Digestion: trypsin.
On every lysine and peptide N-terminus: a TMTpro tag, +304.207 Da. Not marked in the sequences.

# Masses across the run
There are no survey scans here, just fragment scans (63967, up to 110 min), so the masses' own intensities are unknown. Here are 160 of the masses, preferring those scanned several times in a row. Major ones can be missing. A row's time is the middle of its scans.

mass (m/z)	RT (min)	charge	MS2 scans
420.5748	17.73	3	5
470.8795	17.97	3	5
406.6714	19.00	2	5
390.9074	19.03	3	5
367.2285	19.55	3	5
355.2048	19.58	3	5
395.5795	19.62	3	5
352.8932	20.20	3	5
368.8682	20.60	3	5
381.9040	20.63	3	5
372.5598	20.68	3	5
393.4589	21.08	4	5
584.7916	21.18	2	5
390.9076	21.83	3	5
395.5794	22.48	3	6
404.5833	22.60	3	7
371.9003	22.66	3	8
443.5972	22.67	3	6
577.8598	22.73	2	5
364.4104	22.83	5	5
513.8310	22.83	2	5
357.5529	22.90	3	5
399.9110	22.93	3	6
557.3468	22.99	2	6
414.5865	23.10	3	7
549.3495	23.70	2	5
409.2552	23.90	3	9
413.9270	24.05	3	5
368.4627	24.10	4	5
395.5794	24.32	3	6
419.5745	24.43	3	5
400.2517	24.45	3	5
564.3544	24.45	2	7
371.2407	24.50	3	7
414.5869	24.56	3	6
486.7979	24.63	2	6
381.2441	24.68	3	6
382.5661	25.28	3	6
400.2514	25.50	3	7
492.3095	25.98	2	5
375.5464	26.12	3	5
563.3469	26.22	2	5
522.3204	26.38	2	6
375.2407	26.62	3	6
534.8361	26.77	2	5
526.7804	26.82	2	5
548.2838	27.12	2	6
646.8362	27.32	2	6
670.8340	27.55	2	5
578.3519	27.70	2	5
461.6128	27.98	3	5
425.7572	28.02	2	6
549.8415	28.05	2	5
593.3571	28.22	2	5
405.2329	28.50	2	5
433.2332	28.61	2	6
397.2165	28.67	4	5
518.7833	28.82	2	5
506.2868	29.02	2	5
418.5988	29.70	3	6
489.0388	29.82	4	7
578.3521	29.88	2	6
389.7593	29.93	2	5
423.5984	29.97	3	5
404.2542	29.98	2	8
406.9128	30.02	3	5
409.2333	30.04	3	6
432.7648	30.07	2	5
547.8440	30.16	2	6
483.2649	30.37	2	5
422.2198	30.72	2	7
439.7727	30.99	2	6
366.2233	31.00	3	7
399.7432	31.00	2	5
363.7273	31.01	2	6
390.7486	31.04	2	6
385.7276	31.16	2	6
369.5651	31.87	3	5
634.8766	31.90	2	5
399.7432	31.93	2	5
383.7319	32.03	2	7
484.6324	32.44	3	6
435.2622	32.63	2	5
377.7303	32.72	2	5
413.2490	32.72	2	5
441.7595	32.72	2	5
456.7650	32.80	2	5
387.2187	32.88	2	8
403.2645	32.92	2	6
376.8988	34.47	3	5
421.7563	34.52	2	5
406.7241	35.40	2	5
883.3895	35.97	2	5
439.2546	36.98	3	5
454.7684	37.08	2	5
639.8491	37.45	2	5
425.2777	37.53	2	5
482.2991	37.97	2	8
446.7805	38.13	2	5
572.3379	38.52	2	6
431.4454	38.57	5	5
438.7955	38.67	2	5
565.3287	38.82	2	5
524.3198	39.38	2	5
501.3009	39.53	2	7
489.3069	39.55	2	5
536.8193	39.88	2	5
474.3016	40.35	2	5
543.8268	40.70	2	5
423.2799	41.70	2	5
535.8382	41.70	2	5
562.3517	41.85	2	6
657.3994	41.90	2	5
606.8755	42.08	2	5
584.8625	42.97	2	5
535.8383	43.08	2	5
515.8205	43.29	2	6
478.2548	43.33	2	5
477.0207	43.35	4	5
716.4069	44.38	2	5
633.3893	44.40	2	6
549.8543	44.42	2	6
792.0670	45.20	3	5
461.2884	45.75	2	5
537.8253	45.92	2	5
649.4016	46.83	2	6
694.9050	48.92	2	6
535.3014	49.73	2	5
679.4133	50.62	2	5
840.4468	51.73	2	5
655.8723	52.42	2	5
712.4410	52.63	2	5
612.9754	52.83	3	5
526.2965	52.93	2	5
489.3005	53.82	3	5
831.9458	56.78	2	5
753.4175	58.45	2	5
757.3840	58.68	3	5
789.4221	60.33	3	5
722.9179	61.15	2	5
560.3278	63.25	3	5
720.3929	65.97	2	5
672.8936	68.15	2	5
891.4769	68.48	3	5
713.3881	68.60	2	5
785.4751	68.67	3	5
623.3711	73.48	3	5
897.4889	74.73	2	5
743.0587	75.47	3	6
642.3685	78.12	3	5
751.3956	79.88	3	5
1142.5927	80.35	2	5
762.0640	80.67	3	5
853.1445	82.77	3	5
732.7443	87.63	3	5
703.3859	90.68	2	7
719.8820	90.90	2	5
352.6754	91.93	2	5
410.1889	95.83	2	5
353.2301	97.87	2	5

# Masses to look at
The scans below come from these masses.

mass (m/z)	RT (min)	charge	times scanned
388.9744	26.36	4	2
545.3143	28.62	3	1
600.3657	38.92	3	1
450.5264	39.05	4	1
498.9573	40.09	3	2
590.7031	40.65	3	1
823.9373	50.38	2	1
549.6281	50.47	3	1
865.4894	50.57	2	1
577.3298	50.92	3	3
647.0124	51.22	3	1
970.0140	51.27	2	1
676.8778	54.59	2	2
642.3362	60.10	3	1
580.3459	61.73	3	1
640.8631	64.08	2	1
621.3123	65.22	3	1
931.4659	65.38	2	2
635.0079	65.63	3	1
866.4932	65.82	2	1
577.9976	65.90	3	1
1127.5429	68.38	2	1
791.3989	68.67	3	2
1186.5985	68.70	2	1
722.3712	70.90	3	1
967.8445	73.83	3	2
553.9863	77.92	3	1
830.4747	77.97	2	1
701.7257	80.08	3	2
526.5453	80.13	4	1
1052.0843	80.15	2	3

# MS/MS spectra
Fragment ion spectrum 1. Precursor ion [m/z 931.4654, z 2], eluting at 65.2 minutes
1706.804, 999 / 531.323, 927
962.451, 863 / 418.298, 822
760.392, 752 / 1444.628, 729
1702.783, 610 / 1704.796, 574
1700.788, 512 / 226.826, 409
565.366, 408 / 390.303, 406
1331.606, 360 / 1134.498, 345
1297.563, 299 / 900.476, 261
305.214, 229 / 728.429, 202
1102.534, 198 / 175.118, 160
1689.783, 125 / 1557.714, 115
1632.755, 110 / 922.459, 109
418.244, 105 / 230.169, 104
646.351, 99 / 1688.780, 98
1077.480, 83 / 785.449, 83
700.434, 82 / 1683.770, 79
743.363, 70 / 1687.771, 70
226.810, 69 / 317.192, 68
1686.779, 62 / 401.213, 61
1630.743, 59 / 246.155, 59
Match: IFYGDSDNDITAAR
ID confidence: 0.99
Ion assignments: y1 175.118, y2 246.155, cleaved tag 305.214, y3 317.192, a1 390.303, y4-NH3 401.213, y4 418.244, b1 418.298, y5 531.323, b2 565.366, y6 646.351, a3 700.434, b3 728.429, y7-NH3 743.363, y7 760.392, b4 785.449, b5 900.476, prec-H2O 2+ 922.459, y9 962.451, y10 1077.480, b7 1102.534, y11 1134.498, y12 1297.563, b9 1331.606, y13 1444.628

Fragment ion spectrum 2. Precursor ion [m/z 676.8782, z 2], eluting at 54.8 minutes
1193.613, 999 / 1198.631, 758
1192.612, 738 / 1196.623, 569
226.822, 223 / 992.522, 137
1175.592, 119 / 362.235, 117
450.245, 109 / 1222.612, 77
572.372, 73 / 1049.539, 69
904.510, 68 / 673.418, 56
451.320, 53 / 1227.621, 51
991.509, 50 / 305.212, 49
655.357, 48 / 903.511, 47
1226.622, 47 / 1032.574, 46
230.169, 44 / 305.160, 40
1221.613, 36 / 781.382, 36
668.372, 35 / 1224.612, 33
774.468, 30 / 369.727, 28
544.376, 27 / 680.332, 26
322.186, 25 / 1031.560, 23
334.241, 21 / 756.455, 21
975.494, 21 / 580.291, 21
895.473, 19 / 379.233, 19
Match: GPLTTEQFR
ID confidence: 0.90
Ion assignments: y2-NH3 305.160, cleaved tag 305.212, y2 322.186, a1 334.241, b1 362.235, y3 450.245, a3 544.376, b3 572.372, prec-NH3 2+ 668.372, b4 673.418, y5 680.332, b5-H2O 756.455, b5 774.468, y6 781.382, b6 903.511, y8 991.509, b7 1031.560

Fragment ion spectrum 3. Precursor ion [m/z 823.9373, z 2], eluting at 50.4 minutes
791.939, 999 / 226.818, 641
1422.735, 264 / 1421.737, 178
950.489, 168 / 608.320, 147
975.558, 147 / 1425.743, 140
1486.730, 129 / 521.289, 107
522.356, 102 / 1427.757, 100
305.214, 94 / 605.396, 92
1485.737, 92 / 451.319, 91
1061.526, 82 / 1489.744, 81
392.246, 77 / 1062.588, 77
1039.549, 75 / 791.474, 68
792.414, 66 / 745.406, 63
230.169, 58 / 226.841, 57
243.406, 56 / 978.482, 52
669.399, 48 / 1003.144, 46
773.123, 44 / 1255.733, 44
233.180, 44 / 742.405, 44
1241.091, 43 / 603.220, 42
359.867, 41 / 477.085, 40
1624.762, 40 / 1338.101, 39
Match: SESPSWM[+15.9949]AK
ID confidence: 0.99
Ion assignments: cleaved tag 305.214, b1 392.246, y1 451.319, b2 521.289, y2 522.356, y3-CH4SO 605.396, b3 608.320, y3 669.399, y4-CH4SO 791.474, prec-CH4SO 2+ 791.939, b5 792.414, a6 950.489, y6-CH4SO 975.558, b6 978.482, y6 1039.549, b7-CH4SO 1061.526, y7-CH4SO 1062.588

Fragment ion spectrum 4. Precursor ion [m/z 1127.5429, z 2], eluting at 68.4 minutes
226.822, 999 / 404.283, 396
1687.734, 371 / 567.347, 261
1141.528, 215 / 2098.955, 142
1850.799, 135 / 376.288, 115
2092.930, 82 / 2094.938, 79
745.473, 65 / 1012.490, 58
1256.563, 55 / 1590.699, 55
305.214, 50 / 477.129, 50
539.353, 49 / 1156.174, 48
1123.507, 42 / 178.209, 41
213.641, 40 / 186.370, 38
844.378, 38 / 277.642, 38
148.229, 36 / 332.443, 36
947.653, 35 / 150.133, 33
Match: VYPGNYDEYMTAATQAR
ID confidence: 0.90
Ion assignments: cleaved tag 305.214, a1 376.288, b1 404.283, a2 539.353, b2 567.347, y15 2+ 844.378, y9 1012.490, y10-H2O 1123.507, y10 1141.528, y11 1256.563, y14 1590.699, y15 1687.734, y16 1850.799

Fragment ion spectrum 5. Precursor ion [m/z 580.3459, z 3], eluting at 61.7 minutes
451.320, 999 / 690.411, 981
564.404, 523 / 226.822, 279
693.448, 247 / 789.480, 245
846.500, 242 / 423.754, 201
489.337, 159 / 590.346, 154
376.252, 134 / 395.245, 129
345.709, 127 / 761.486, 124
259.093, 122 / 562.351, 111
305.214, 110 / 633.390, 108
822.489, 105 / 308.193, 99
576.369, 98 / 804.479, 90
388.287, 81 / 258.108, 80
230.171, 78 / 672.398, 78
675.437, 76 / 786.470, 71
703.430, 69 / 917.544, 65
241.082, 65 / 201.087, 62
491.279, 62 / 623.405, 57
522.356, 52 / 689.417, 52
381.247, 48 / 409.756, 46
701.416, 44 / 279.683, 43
Match: ALSGGVGAEELK
ID confidence: 0.99
Ion assignments: AE internal 201.087, EE-H2O internal 241.082, GAE internal 258.108, EE internal 259.093, cleaved tag 305.214, b1 376.252, y1 451.320, b2 489.337, y2 564.404, b3 576.369, b4 633.390, b5-H2O 672.398, y3-H2O 675.437, b5 690.411, y3 693.448, a6 761.486, b6 789.480, y4-H2O 804.479, y4 822.489, b7 846.500, b8 917.544

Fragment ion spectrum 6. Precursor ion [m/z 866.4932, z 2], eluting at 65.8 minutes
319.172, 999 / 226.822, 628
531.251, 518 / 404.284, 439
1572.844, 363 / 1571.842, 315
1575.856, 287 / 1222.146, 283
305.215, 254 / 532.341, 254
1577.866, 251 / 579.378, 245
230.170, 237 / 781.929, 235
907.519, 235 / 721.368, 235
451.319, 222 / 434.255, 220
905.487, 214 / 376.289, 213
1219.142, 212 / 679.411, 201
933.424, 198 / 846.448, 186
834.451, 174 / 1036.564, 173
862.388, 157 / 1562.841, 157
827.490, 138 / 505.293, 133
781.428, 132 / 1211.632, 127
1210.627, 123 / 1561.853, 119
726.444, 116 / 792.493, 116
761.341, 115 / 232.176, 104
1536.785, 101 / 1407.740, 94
Match: EASELATFGAK
ID confidence: 0.99
Ion assignments: cleaved tag 305.215, b1 434.255, y1 451.319, b2 505.293, y3 579.378, b4 721.368, y4 726.444, y5 827.490, b5 834.451, b6 905.487, b9 1210.627, b9 isotope 1211.632
Likely co-fragmented peptide: VQFIDEPVKATTEPDGSR (3+), giving y3 319.172, y5 531.251, b2 532.341, b3 679.411, y7 761.341, b4 792.493, y8 862.388, b5 907.519, y9 933.424, b6 1036.564, y12 1561.853

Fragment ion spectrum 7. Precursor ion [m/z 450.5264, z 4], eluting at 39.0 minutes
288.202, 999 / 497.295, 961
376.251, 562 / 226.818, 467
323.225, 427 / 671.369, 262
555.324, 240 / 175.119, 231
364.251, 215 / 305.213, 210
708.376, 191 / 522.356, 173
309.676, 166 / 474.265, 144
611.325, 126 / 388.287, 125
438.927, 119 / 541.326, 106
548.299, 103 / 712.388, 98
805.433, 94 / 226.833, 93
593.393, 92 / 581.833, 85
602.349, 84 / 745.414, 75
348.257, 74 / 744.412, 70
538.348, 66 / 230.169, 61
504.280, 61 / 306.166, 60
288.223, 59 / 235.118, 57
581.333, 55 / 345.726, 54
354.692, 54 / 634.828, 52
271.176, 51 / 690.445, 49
Match: ADGEKPAAK
ID confidence: 0.99
Ion assignments: cleaved tag 305.213, y4 2+ 345.726, a1 348.257, b1 376.251, y2 522.356, b3 548.299, b5 2+ 555.324, y3 593.393, y4 690.445

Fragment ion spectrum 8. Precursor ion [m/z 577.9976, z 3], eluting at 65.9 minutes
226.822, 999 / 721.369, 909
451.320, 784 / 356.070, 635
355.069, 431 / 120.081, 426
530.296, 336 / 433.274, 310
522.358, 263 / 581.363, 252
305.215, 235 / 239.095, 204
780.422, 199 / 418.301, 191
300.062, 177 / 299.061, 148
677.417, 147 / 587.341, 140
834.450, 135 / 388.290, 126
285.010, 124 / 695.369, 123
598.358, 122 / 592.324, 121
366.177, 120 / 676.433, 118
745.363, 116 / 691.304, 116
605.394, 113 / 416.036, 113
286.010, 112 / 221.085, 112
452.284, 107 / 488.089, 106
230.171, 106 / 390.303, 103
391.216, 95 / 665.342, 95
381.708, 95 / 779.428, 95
Same neutral mass as scan 6, at another charge and at about the same time. Shared peaks include that scan's b4, b5 and y1.
Match: EASELATFGAK
ID confidence: 0.95
Ion assignments: Imm-F 120.081, cleaved tag 305.215, y1 451.320, y2 522.358, b3 592.324, b4 721.369, b5 834.450

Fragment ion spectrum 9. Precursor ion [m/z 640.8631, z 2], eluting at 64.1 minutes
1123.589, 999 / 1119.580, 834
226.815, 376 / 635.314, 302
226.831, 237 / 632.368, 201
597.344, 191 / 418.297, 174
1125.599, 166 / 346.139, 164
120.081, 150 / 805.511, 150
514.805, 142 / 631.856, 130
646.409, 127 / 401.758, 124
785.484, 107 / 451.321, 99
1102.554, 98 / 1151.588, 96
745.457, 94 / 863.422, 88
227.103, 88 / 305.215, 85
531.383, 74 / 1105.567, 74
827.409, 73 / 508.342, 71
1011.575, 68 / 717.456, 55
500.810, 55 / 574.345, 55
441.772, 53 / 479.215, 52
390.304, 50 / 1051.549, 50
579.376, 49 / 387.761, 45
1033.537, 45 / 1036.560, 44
Match: ILDRPEFS
ID confidence: 0.80
Ion assignments: Imm-F 120.081, cleaved tag 305.215, a1 390.304, b4 2+ 401.758, b1 418.297, b5-NH3 2+ 441.772, y4 479.215, b6 2+ 514.805, b2 531.383, prec-H2O 2+ 631.856, y5 635.314, b3 646.409, b4-NH3 785.484, y7 863.422, b6-NH3 1011.575

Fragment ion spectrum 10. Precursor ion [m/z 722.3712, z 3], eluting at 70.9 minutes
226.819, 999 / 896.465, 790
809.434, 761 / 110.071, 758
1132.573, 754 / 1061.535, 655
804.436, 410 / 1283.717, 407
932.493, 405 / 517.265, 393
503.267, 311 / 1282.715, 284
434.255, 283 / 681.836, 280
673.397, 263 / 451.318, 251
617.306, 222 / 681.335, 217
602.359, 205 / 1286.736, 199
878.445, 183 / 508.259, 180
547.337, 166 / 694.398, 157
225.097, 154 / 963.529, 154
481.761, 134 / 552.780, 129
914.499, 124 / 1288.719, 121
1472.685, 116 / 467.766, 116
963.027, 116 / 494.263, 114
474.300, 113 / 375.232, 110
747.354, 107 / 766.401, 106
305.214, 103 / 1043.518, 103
Match: ELFDSHAEQMAQVISR
ID confidence: 0.99
Ion assignments: Imm-H 110.071, SH internal 225.097, cleaved tag 305.214, y3 375.232, b1 434.255, y4 474.300, b6-H2O 2+ 508.259, b6 2+ 517.265, b2 547.337, b7 2+ 552.780, y5 602.359, b8 2+ 617.306, y6 673.397, b9 2+ 681.335, b9 2+ isotope 681.836, b3 694.398, y7 804.436, b4 809.434, b5-H2O 878.445, b5 896.465, y8 932.493, y9-H2O 1043.518, y9 1061.535, y10 1132.573

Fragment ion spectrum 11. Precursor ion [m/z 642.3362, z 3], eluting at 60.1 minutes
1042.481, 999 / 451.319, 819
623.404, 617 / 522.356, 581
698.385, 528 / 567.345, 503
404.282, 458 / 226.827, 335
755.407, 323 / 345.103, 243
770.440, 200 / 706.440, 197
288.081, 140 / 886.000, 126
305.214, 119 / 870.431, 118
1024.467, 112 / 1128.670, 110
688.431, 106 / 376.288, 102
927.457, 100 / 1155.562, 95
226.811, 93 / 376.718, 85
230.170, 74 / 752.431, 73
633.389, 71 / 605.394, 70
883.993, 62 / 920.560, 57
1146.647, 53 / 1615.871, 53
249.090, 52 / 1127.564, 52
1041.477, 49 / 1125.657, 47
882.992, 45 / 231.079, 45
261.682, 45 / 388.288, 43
Match: VYMGN[+0.9840]GDIM[+15.9949]TAK
ID confidence: 0.99
Ion assignments: M[+15.9949]T-H2O internal 231.079, M[+15.9949]T internal 249.090, y2 2+ 261.682, N[+0.9840]GD internal 288.081, cleaved tag 305.214, GN[+0.9840]GD internal 345.103, a1 376.288, y4-H2O 2+ 376.718, b1 404.282, y1 451.319, y2 522.356, b2 567.345, y3-H2O 605.394, y3 623.404, b3 698.385, y4-CH4SO 706.440, y4-H2O 752.431, b4 755.407, y4 770.440, b5 870.431, b6 927.457, b7-H2O 1024.467, b7 1042.481, a8 1127.564, b8 1155.562

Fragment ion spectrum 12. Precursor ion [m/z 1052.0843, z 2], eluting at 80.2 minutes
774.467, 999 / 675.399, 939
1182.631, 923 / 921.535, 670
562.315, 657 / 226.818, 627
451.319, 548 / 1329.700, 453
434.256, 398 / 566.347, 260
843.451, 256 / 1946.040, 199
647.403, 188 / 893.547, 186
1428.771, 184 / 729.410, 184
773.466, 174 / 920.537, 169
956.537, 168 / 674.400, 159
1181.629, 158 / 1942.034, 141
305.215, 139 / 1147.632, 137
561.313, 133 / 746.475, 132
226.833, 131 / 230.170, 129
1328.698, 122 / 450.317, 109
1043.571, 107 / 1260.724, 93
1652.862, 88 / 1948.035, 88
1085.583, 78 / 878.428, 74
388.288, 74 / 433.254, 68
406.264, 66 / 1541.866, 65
Match: EQIVFPEINYDK
ID confidence: 0.99
Ion assignments: cleaved tag 305.215, a1 406.264, b1 434.256, y1 451.319, b2 562.315, y2 566.347, a3 647.403, b3 675.399, y3 729.410, a4 746.475, b4 774.467, y4 843.451, a5 893.547, b5 921.535, y5 956.537, prec-NH3 2+ 1043.571, y6 1085.583, b7 1147.632, y7 1182.631, b8 1260.724, y8 1329.700, y9 1428.771, y10 1541.866, b11 1652.862

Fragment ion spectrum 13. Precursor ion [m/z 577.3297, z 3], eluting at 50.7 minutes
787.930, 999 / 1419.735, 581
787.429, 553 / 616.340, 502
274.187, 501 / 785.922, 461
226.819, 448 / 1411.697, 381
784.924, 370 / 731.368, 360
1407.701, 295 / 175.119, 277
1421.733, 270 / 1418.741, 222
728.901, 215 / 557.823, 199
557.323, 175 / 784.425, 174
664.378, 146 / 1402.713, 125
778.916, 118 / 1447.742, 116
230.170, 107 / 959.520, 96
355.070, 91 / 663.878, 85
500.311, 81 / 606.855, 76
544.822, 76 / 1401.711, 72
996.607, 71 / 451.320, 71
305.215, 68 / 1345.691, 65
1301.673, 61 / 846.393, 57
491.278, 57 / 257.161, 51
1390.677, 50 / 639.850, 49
Match: FKDDVNEVR
ID confidence: 0.99
Ion assignments: y1 175.119, y2-NH3 257.161, y2 274.187, cleaved tag 305.215, b3 2+ 500.311, b4 2+ 557.823, y5 616.340, y8 2+ 639.850, b6 2+ 664.378, b7 2+ 728.901, y6 731.368, y7 846.393

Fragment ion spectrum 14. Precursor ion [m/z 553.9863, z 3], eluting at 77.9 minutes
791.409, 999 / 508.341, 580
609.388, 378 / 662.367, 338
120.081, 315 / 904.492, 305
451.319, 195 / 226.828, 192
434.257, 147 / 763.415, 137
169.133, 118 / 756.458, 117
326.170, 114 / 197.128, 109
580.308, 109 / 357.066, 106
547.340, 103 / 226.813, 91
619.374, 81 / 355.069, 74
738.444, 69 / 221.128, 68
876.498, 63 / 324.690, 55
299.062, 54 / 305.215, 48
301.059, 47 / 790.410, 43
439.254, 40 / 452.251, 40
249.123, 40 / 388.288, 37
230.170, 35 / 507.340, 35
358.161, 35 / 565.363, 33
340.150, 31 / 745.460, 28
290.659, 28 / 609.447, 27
Match: EIDEIFTGK
ID confidence: 0.99
Ion assignments: Imm-F 120.081, FT-CO internal 221.128, FT internal 249.123, cleaved tag 305.215, IDE-H2O internal 340.150, IDE internal 358.161, b1 434.257, y1 451.319, y2 508.341, b2 547.340, y3 609.388, b3 662.367, y4-H2O 738.444, y4 756.458, a4 763.415, b4 791.409, a5 876.498, b5 904.492

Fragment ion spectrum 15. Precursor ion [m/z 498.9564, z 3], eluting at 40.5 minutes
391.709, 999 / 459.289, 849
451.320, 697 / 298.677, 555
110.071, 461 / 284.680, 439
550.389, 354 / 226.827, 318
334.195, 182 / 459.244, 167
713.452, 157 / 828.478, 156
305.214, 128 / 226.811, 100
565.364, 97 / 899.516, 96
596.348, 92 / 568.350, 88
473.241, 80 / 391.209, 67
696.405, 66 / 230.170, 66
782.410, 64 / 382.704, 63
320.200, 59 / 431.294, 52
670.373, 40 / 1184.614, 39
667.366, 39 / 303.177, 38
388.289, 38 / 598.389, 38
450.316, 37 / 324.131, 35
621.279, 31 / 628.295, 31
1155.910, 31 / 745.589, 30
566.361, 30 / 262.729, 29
Match: PGHADYVK
ID confidence: 0.99
Ion assignments: Imm-H 110.071, b3 2+ 298.677, cleaved tag 305.214, HAD internal 324.131, b4 2+ 334.195, b5-H2O 2+ 382.704, b5 2+ 391.709, a2 431.294, y1 451.320, b2 459.289, b6 2+ 473.241, y2 550.389, a3 568.350, b3 596.348, y3 713.452, b5 782.410, y4 828.478, y5 899.516

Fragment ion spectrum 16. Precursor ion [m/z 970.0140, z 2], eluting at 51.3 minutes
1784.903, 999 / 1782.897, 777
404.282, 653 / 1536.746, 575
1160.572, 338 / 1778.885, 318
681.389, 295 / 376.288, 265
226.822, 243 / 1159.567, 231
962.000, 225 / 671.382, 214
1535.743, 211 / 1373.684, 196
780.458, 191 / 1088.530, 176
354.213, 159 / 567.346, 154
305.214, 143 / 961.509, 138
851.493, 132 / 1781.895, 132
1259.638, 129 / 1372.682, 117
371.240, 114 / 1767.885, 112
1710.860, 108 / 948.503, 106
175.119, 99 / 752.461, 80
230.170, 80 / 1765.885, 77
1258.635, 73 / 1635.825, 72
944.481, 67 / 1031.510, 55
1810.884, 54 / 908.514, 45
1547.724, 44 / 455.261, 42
Match: VYNVAGSSGEGAATPVR
ID confidence: 0.99
Ion assignments: y1 175.119, cleaved tag 305.214, y3-NH3 354.213, y3 371.240, a1 376.288, b1 404.282, y4-NH3 455.261, b2 567.346, y7 671.382, b3 681.389, a4 752.461, b4 780.458, b5 851.493, b6 908.514, y10 944.481, prec-NH3 2+ 961.509, y11 1031.510, y12 1088.530, y13 1159.567, y14 1258.635, y15 1372.682, y15 isotope 1373.684, y16 1535.743

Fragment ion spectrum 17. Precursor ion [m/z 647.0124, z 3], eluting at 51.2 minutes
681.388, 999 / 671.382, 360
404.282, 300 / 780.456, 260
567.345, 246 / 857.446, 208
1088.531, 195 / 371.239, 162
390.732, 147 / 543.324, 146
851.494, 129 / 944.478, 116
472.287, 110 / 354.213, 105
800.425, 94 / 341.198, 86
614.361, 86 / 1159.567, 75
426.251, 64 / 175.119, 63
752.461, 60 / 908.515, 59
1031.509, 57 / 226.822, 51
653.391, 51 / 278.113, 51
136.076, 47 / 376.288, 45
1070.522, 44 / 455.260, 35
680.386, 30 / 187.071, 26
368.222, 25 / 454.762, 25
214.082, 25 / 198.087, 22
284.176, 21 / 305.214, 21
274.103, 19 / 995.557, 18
Same neutral mass as scan 16, in a different charge state and at about the same time. Shared peaks include scan 16's b6, y1, y3, y7, y10, y11, y12 and y13.
Match: VYNVAGSSGEGAATPVR
ID confidence: 0.99
Ion assignments: Imm-Y 136.076, y1 175.119, GE internal 187.071, SGE internal 274.103, YN internal 278.113, cleaved tag 305.214, y3-NH3 354.213, y3 371.239, a1 376.288, b1 404.282, y4-NH3 455.260, y4 472.287, y5 543.324, b2 567.345, y6 614.361, a3 653.391, y7 671.382, b3 681.388, a4 752.461, b4 780.456, y8 800.425, b5 851.494, y9 857.446, b6 908.515, y10 944.478, y11 1031.509, y12-H2O 1070.522, y12 1088.531, y13 1159.567

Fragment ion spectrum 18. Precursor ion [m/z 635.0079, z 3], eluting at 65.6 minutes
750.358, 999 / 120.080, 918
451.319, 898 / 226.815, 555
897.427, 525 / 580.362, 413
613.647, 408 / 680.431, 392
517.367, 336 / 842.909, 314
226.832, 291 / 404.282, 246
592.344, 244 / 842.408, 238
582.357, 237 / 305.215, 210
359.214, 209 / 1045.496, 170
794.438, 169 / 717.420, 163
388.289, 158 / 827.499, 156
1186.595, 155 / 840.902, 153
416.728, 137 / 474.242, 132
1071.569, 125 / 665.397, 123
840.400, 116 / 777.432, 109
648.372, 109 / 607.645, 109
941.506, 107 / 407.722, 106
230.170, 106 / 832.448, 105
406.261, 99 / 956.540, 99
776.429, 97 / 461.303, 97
Match: VLYFEN[+0.9840]DHEK
ID confidence: 0.99
Ion assignments: Imm-F 120.080, cleaved tag 305.215, y3 2+ 359.214, b1 404.282, y4-H2O 2+ 407.722, y4 2+ 416.728, y1 451.319, y5 2+ 474.242, b2 517.367, y2 580.362, b3 680.431, y3 717.420, b4 827.499, y4 832.448, b5 956.540, b6 1071.569, b7 1186.595

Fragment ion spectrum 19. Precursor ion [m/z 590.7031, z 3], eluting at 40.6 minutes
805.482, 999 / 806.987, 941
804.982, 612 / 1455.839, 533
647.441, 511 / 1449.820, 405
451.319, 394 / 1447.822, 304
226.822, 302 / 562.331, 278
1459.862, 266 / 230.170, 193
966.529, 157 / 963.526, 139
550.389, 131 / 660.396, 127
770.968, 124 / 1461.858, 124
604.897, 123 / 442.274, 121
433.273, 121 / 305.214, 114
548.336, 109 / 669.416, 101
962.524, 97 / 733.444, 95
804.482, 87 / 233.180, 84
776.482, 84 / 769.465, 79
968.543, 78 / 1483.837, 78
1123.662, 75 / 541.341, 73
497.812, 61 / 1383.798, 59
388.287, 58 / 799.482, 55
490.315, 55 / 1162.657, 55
Match: QEKEPVK
ID confidence: 0.99
Ion assignments: cleaved tag 305.214, b1 433.273, y1 451.319, b3 2+ 497.812, y2 550.389, b4 2+ 562.331, y5 2+ 604.897, y3 647.441, b6 2+ 660.396, y6 2+ 669.416, y4 776.482, b4 1123.662

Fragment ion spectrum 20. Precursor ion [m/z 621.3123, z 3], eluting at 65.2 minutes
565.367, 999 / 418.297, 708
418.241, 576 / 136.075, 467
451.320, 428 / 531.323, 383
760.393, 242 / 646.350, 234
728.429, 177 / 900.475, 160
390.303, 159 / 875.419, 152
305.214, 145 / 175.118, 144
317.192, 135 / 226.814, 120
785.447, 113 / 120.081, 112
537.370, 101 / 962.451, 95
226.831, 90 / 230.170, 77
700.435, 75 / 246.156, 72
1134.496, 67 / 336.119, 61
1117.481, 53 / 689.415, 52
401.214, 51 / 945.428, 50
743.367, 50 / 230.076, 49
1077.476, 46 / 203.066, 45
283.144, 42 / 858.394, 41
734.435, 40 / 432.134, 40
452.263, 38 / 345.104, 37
Same neutral mass as scan 1, in a different charge state and at about the same time. The peaks in common include that scan's y3, y4, y5, y6, y7, y9, y10 and y11.
Match: IFYGDSDNDITAAR
ID confidence: 0.99
Ion assignments: Imm-F 120.081, Imm-Y 136.075, y1 175.118, DS internal 203.066, DN internal 230.076, y2 246.156, cleaved tag 305.214, y3 317.192, YGD internal 336.119, DND internal 345.104, a1 390.303, y4-NH3 401.214, y4 418.241, b1 418.297, DSDN internal 432.134, y5 531.323, a2 537.370, b2 565.367, y6 646.350, a3 700.435, b3 728.429, y7-NH3 743.367, y7 760.393, b4 785.447, y8-NH3 858.394, y8 875.419, b5 900.475, y9-NH3 945.428, y9 962.451, y10 1077.476, y11-NH3 1117.481, y11 1134.496

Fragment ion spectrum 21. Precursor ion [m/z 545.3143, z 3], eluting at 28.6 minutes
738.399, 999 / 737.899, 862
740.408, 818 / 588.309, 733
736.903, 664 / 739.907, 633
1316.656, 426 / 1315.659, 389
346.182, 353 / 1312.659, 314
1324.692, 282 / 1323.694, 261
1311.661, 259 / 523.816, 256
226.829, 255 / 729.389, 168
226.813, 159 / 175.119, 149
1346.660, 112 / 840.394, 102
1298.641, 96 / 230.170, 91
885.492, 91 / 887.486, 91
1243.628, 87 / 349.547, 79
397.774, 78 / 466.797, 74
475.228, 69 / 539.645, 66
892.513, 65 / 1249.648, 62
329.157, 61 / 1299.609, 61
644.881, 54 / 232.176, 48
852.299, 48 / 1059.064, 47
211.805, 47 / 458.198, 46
Match: GKHDIEGNR
ID confidence: 0.99
Ion assignments: y1 175.119, y3-NH3 329.157, y3 346.182, b2 2+ 397.774, y4-NH3 458.198, y4 475.228, b4 2+ 523.816, prec-NH3 3+ 539.645, y5 588.309, b6 2+ 644.881, y7 840.394

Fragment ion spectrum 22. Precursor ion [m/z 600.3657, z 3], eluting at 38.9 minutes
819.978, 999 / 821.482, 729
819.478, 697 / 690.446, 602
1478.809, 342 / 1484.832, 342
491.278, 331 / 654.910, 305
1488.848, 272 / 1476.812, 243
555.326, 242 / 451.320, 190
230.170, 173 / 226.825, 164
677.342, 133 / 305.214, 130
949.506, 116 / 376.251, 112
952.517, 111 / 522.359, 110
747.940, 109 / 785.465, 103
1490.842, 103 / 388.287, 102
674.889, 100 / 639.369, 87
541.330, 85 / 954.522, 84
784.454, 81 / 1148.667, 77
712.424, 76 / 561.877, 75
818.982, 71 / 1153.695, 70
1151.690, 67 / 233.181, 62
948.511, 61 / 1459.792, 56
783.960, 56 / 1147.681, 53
Same neutral mass as scan 7, at another charge and at about the same time. Recurring here: that scan's b1, b5 2+, y2 and y4.
Match: ADGEKPAAK
ID confidence: 0.99
Ion assignments: cleaved tag 305.214, b1 376.251, y1 451.320, b2 491.278, y2 522.359, b5 2+ 555.326, y5 2+ 561.877, b7 2+ 639.369, y7 2+ 654.910, b8 2+ 674.889, b4 677.342, y4 690.446, y8 2+ 712.424

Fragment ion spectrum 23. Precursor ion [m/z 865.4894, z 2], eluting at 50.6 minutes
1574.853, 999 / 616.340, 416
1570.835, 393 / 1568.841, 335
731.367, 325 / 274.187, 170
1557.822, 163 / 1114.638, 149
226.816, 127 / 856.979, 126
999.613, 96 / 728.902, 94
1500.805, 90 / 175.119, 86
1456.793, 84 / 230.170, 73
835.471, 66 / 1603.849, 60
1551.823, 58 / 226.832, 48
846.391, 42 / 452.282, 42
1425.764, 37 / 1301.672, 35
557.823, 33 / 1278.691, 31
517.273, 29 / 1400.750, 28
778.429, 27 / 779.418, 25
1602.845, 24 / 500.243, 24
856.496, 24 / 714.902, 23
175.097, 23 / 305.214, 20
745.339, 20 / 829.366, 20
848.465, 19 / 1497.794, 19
The same neutral mass as scan 13, at another charge and at about the same time. The peaks in common include that scan's b4 2+, b7 2+, y1, y2, y5, y6 and y7.
Match: FKDDVNEVR
ID confidence: 0.99
Ion assignments: y1 175.119, y2 274.187, cleaved tag 305.214, b1 452.282, y4-NH3 500.243, y4 517.273, b4 2+ 557.823, y5 616.340, b7 2+ 728.902, y6 731.367, b8 2+ 778.429, y7-NH3 829.366, y7 846.391, prec-NH3 2+ 856.979, b3 999.613, b4 1114.638, y8 1278.691, b7 1456.793

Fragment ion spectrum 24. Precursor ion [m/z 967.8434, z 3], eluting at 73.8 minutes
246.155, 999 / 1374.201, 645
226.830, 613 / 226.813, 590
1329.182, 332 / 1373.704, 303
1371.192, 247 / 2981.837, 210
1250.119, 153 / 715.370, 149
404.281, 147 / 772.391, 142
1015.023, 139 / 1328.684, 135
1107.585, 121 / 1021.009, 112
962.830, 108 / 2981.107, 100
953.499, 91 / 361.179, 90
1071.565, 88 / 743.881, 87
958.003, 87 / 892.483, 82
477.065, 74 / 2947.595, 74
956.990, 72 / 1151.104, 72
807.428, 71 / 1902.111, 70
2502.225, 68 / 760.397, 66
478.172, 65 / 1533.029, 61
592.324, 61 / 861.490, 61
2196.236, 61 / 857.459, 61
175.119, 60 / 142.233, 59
Match: VNTIEERPGGAANVAMNIASLGAN[+0.9840]AR
ID confidence: 0.90
Ion assignments: y1 175.119, y2 246.155, y3 361.179, b1 404.281, y8 760.397, b13 2+ 807.428, b5 861.490, b15 2+ 892.483, b16 2+ 958.003, b17 2+ 1015.023, y21 2+ 1021.009, b18 2+ 1071.565, b24 2+ 1328.684, b24 2+ isotope 1329.182

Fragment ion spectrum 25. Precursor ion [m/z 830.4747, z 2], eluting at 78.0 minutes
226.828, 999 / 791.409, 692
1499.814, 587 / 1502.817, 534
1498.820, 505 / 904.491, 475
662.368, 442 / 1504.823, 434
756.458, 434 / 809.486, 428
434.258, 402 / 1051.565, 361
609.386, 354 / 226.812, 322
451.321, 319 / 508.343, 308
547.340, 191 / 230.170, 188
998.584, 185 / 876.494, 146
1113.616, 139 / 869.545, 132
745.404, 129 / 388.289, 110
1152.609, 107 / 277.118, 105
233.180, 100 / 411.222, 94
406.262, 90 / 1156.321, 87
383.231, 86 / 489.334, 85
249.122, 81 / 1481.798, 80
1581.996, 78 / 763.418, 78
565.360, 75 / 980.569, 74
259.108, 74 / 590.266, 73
Same neutral mass as scan 14, at another charge and at about the same time. Shared peaks include that scan's b2, b3, b4, b5, y1, y2, y3 and y4.
Match: EIDEIFTGK
ID confidence: 0.99
Ion assignments: FT internal 249.122, a1 406.262, b1 434.258, y1 451.321, y2 508.343, b2 547.340, y3 609.386, b3 662.368, y4 756.458, a4 763.418, b4 791.409, y5 869.545, a5 876.494, b5 904.491, y6-H2O 980.569, y6 998.584, b6 1051.565, y7 1113.616, b7 1152.609

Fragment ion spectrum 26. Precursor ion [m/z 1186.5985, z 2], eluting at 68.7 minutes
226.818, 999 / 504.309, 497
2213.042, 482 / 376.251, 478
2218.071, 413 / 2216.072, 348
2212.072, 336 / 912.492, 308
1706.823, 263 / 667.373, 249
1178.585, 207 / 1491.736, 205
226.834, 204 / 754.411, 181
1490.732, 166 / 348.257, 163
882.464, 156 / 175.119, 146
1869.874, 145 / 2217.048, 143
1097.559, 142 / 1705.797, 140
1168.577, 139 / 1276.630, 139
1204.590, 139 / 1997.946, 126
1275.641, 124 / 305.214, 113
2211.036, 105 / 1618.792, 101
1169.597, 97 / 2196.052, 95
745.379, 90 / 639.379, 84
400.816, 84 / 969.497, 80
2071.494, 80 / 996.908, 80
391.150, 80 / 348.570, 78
Match: AQYSQSQAYEGYQLYLR
ID confidence: 0.99
Ion assignments: y1 175.119, cleaved tag 305.214, a1 348.257, b1 376.251, b2 504.309, a3 639.379, b3 667.373, b4 754.411, b5 882.464, y7 912.492, b6 969.497, b7 1097.559, b8 1168.577, y9 1204.590, y10 1275.641, y12 1490.732, y12 isotope 1491.736, y13 1618.792, y14 1705.797

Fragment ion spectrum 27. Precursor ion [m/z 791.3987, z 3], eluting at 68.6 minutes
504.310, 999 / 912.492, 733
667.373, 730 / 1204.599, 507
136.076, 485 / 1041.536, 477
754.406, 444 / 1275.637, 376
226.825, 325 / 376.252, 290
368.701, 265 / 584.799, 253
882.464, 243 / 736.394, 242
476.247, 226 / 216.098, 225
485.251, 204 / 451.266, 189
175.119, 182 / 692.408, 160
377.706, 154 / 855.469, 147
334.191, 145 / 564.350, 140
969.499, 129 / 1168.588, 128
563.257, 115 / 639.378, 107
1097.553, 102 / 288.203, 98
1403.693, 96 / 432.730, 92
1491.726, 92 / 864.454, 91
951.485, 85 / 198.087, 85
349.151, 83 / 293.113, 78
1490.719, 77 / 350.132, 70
Same neutral mass as scan 26, in a different charge state and at about the same time. Recurring here: scan 26's b6, b7, b8, y1, y7, y9, y10 and y12.
Match: AQYSQSQAYEGYQLYLR
ID confidence: 0.99
Ion assignments: Imm-Y 136.076, y1 175.119, SQ-H2O internal 198.087, SQ internal 216.098, y2 288.203, YE internal 293.113, GYQ internal 349.151, YEG internal 350.132, b1 376.252, y3 451.266, b2 504.310, y4 564.350, a3 639.378, b3 667.373, y5 692.408, b4-H2O 736.394, b4 754.406, y6 855.469, b5-H2O 864.454, b5 882.464, y7 912.492, b6-H2O 951.485, b6 969.499, y8 1041.536, b7 1097.553, b8 1168.588, y9 1204.599, y10 1275.637, y11 1403.693, y12 1490.719, y12 isotope 1491.726

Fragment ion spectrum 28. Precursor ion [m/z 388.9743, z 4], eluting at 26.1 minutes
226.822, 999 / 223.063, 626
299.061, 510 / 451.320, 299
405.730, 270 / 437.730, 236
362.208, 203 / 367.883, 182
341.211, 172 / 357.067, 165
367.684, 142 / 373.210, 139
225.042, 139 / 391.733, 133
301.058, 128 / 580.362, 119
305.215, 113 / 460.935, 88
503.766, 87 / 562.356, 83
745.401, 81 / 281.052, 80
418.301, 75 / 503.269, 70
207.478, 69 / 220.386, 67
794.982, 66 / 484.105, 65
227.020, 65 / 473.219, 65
Match: M[+15.9949]RHEVEK
ID confidence: 0.99
Ion assignments: cleaved tag 305.215, y6 3+ 367.883, b3 2+ 373.210, b4 2+ 437.730, y1 451.320, y2-H2O 562.356, y2 580.362

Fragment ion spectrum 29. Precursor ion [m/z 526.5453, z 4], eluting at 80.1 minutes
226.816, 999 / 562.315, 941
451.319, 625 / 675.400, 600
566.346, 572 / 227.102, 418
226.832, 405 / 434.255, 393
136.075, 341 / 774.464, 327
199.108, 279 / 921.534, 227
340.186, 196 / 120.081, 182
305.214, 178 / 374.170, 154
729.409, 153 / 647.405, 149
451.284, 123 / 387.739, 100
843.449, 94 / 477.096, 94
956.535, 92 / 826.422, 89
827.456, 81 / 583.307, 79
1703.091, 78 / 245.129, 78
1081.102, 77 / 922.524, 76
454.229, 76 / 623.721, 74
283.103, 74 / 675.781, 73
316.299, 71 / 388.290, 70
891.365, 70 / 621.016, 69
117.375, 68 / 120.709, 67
The same neutral mass as scan 12, in a different charge state and at about the same time. The peaks in common include that scan's b3, b4, b5, y1, y2, y3, y4 and y5.
Match: EQIVFPEINYDK
ID confidence: 0.99
Ion assignments: Imm-F 120.081, Imm-Y 136.075, PE-CO internal 199.108, PE internal 227.102, FP internal 245.129, cleaved tag 305.214, PEI internal 340.186, FPE internal 374.170, b1 434.255, y1 451.319, PEIN internal 454.229, b2 562.315, y2 566.346, y7-NH3 2+ 583.307, a3 647.405, b3 675.400, y3 729.409, b4 774.464, y4-NH3 826.422, y4 843.449, b5 921.534, y5 956.535

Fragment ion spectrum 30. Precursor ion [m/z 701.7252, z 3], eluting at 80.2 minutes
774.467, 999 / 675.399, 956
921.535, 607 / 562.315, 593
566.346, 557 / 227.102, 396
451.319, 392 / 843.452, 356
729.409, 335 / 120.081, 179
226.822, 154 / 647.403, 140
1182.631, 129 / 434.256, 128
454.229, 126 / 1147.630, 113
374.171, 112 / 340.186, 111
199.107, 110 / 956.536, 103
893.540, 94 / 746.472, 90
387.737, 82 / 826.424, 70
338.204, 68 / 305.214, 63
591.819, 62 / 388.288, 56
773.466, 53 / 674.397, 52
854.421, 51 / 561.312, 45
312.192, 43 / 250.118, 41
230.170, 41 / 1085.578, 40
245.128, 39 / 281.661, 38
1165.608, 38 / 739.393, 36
Same neutral mass as scan 12, at another charge and at about the same time. Recurring here: that scan's b7, y1, y2, y3, y4, y5, y6 and y7.
Match: EQIVFPEINYDK
ID confidence: 0.99
Ion assignments: Imm-F 120.081, PE-CO internal 199.107, PE internal 227.102, FP internal 245.128, cleaved tag 305.214, PEI internal 340.186, FPE internal 374.171, b1 434.256, y1 451.319, PEIN internal 454.229, b2 562.315, y2 566.346, y7 2+ 591.819, a3 647.403, b3 675.399, y3 729.409, a4 746.472, b4 774.467, y4-NH3 826.424, y4 843.452, a5 893.540, b5 921.535, y5 956.536, y6 1085.578, b7 1147.630, y7-NH3 1165.608, y7 1182.631

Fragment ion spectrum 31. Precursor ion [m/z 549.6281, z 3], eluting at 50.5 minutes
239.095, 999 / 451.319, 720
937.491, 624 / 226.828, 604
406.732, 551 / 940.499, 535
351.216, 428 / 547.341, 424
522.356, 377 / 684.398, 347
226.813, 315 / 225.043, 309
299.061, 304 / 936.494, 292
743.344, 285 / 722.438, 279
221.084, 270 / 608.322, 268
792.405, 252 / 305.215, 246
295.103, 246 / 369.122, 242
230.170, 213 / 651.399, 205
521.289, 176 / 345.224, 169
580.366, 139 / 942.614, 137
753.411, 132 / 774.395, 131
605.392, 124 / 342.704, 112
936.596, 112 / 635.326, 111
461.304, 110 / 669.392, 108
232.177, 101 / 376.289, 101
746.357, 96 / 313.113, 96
The same neutral mass as scan 3, at another charge and at about the same time. Recurring here: that scan's b2, b3, b5, y1, y2 and y3.
Match: SESPSWM[+15.9949]AK
ID confidence: 0.99
Ion assignments: cleaved tag 305.215, y1 451.319, b2 521.289, y2 522.356, y3-CH4SO 605.392, b3 608.322, y3 669.392, b5-H2O 774.395, b5 792.405

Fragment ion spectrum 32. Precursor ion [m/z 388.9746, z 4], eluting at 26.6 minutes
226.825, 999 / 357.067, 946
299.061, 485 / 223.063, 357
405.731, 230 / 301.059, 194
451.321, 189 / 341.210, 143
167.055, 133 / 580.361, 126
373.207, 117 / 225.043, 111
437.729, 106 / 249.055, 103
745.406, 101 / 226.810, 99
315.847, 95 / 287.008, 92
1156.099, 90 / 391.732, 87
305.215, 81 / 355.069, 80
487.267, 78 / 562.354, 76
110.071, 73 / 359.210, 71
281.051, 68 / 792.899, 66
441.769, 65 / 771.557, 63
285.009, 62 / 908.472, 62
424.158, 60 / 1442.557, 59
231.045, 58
The same precursor as scan 28. The peaks in common include scan 28's b3 2+, b4 2+, y1 and y2.
Match: M[+15.9949]RHEVEK
ID confidence: 0.99
Ion assignments: Imm-H 110.071, cleaved tag 305.215, y5 3+ 315.847, b3 2+ 373.207, b4 2+ 437.729, y1 451.321, b5 2+ 487.267, y2-H2O 562.354, y2 580.361, b3 745.406

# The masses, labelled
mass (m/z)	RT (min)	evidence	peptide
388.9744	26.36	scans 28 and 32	M[+15.9949]RHEVEK
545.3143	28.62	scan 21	GKHDIEGNR
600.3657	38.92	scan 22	ADGEKPAAK
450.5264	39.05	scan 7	ADGEKPAAK
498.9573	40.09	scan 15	PGHADYVK
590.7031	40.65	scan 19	QEKEPVK
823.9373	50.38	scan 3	SESPSWM[+15.9949]AK
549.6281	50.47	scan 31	SESPSWM[+15.9949]AK
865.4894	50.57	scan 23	FKDDVNEVR
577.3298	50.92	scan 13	FKDDVNEVR
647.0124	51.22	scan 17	VYNVAGSSGEGAATPVR
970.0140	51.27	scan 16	VYNVAGSSGEGAATPVR
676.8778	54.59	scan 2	GPLTTEQFR
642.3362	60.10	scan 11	VYMGN[+0.9840]GDIM[+15.9949]TAK
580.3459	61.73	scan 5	ALSGGVGAEELK
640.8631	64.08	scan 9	ILDRPEFS (uncertain)
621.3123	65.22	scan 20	IFYGDSDNDITAAR
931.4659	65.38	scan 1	IFYGDSDNDITAAR
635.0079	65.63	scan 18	VLYFEN[+0.9840]DHEK
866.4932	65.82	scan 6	EASELATFGAK
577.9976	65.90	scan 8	EASELATFGAK
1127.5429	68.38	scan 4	VYPGNYDEYMTAATQAR
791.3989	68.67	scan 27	AQYSQSQAYEGYQLYLR
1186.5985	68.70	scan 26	AQYSQSQAYEGYQLYLR
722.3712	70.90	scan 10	ELFDSHAEQMAQVISR
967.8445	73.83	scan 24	VNTIEERPGGAANVAMNIASLGAN[+0.9840]AR
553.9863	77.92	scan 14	EIDEIFTGK
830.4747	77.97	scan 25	EIDEIFTGK
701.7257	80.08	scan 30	EQIVFPEINYDK
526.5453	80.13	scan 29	EQIVFPEINYDK
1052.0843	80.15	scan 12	EQIVFPEINYDK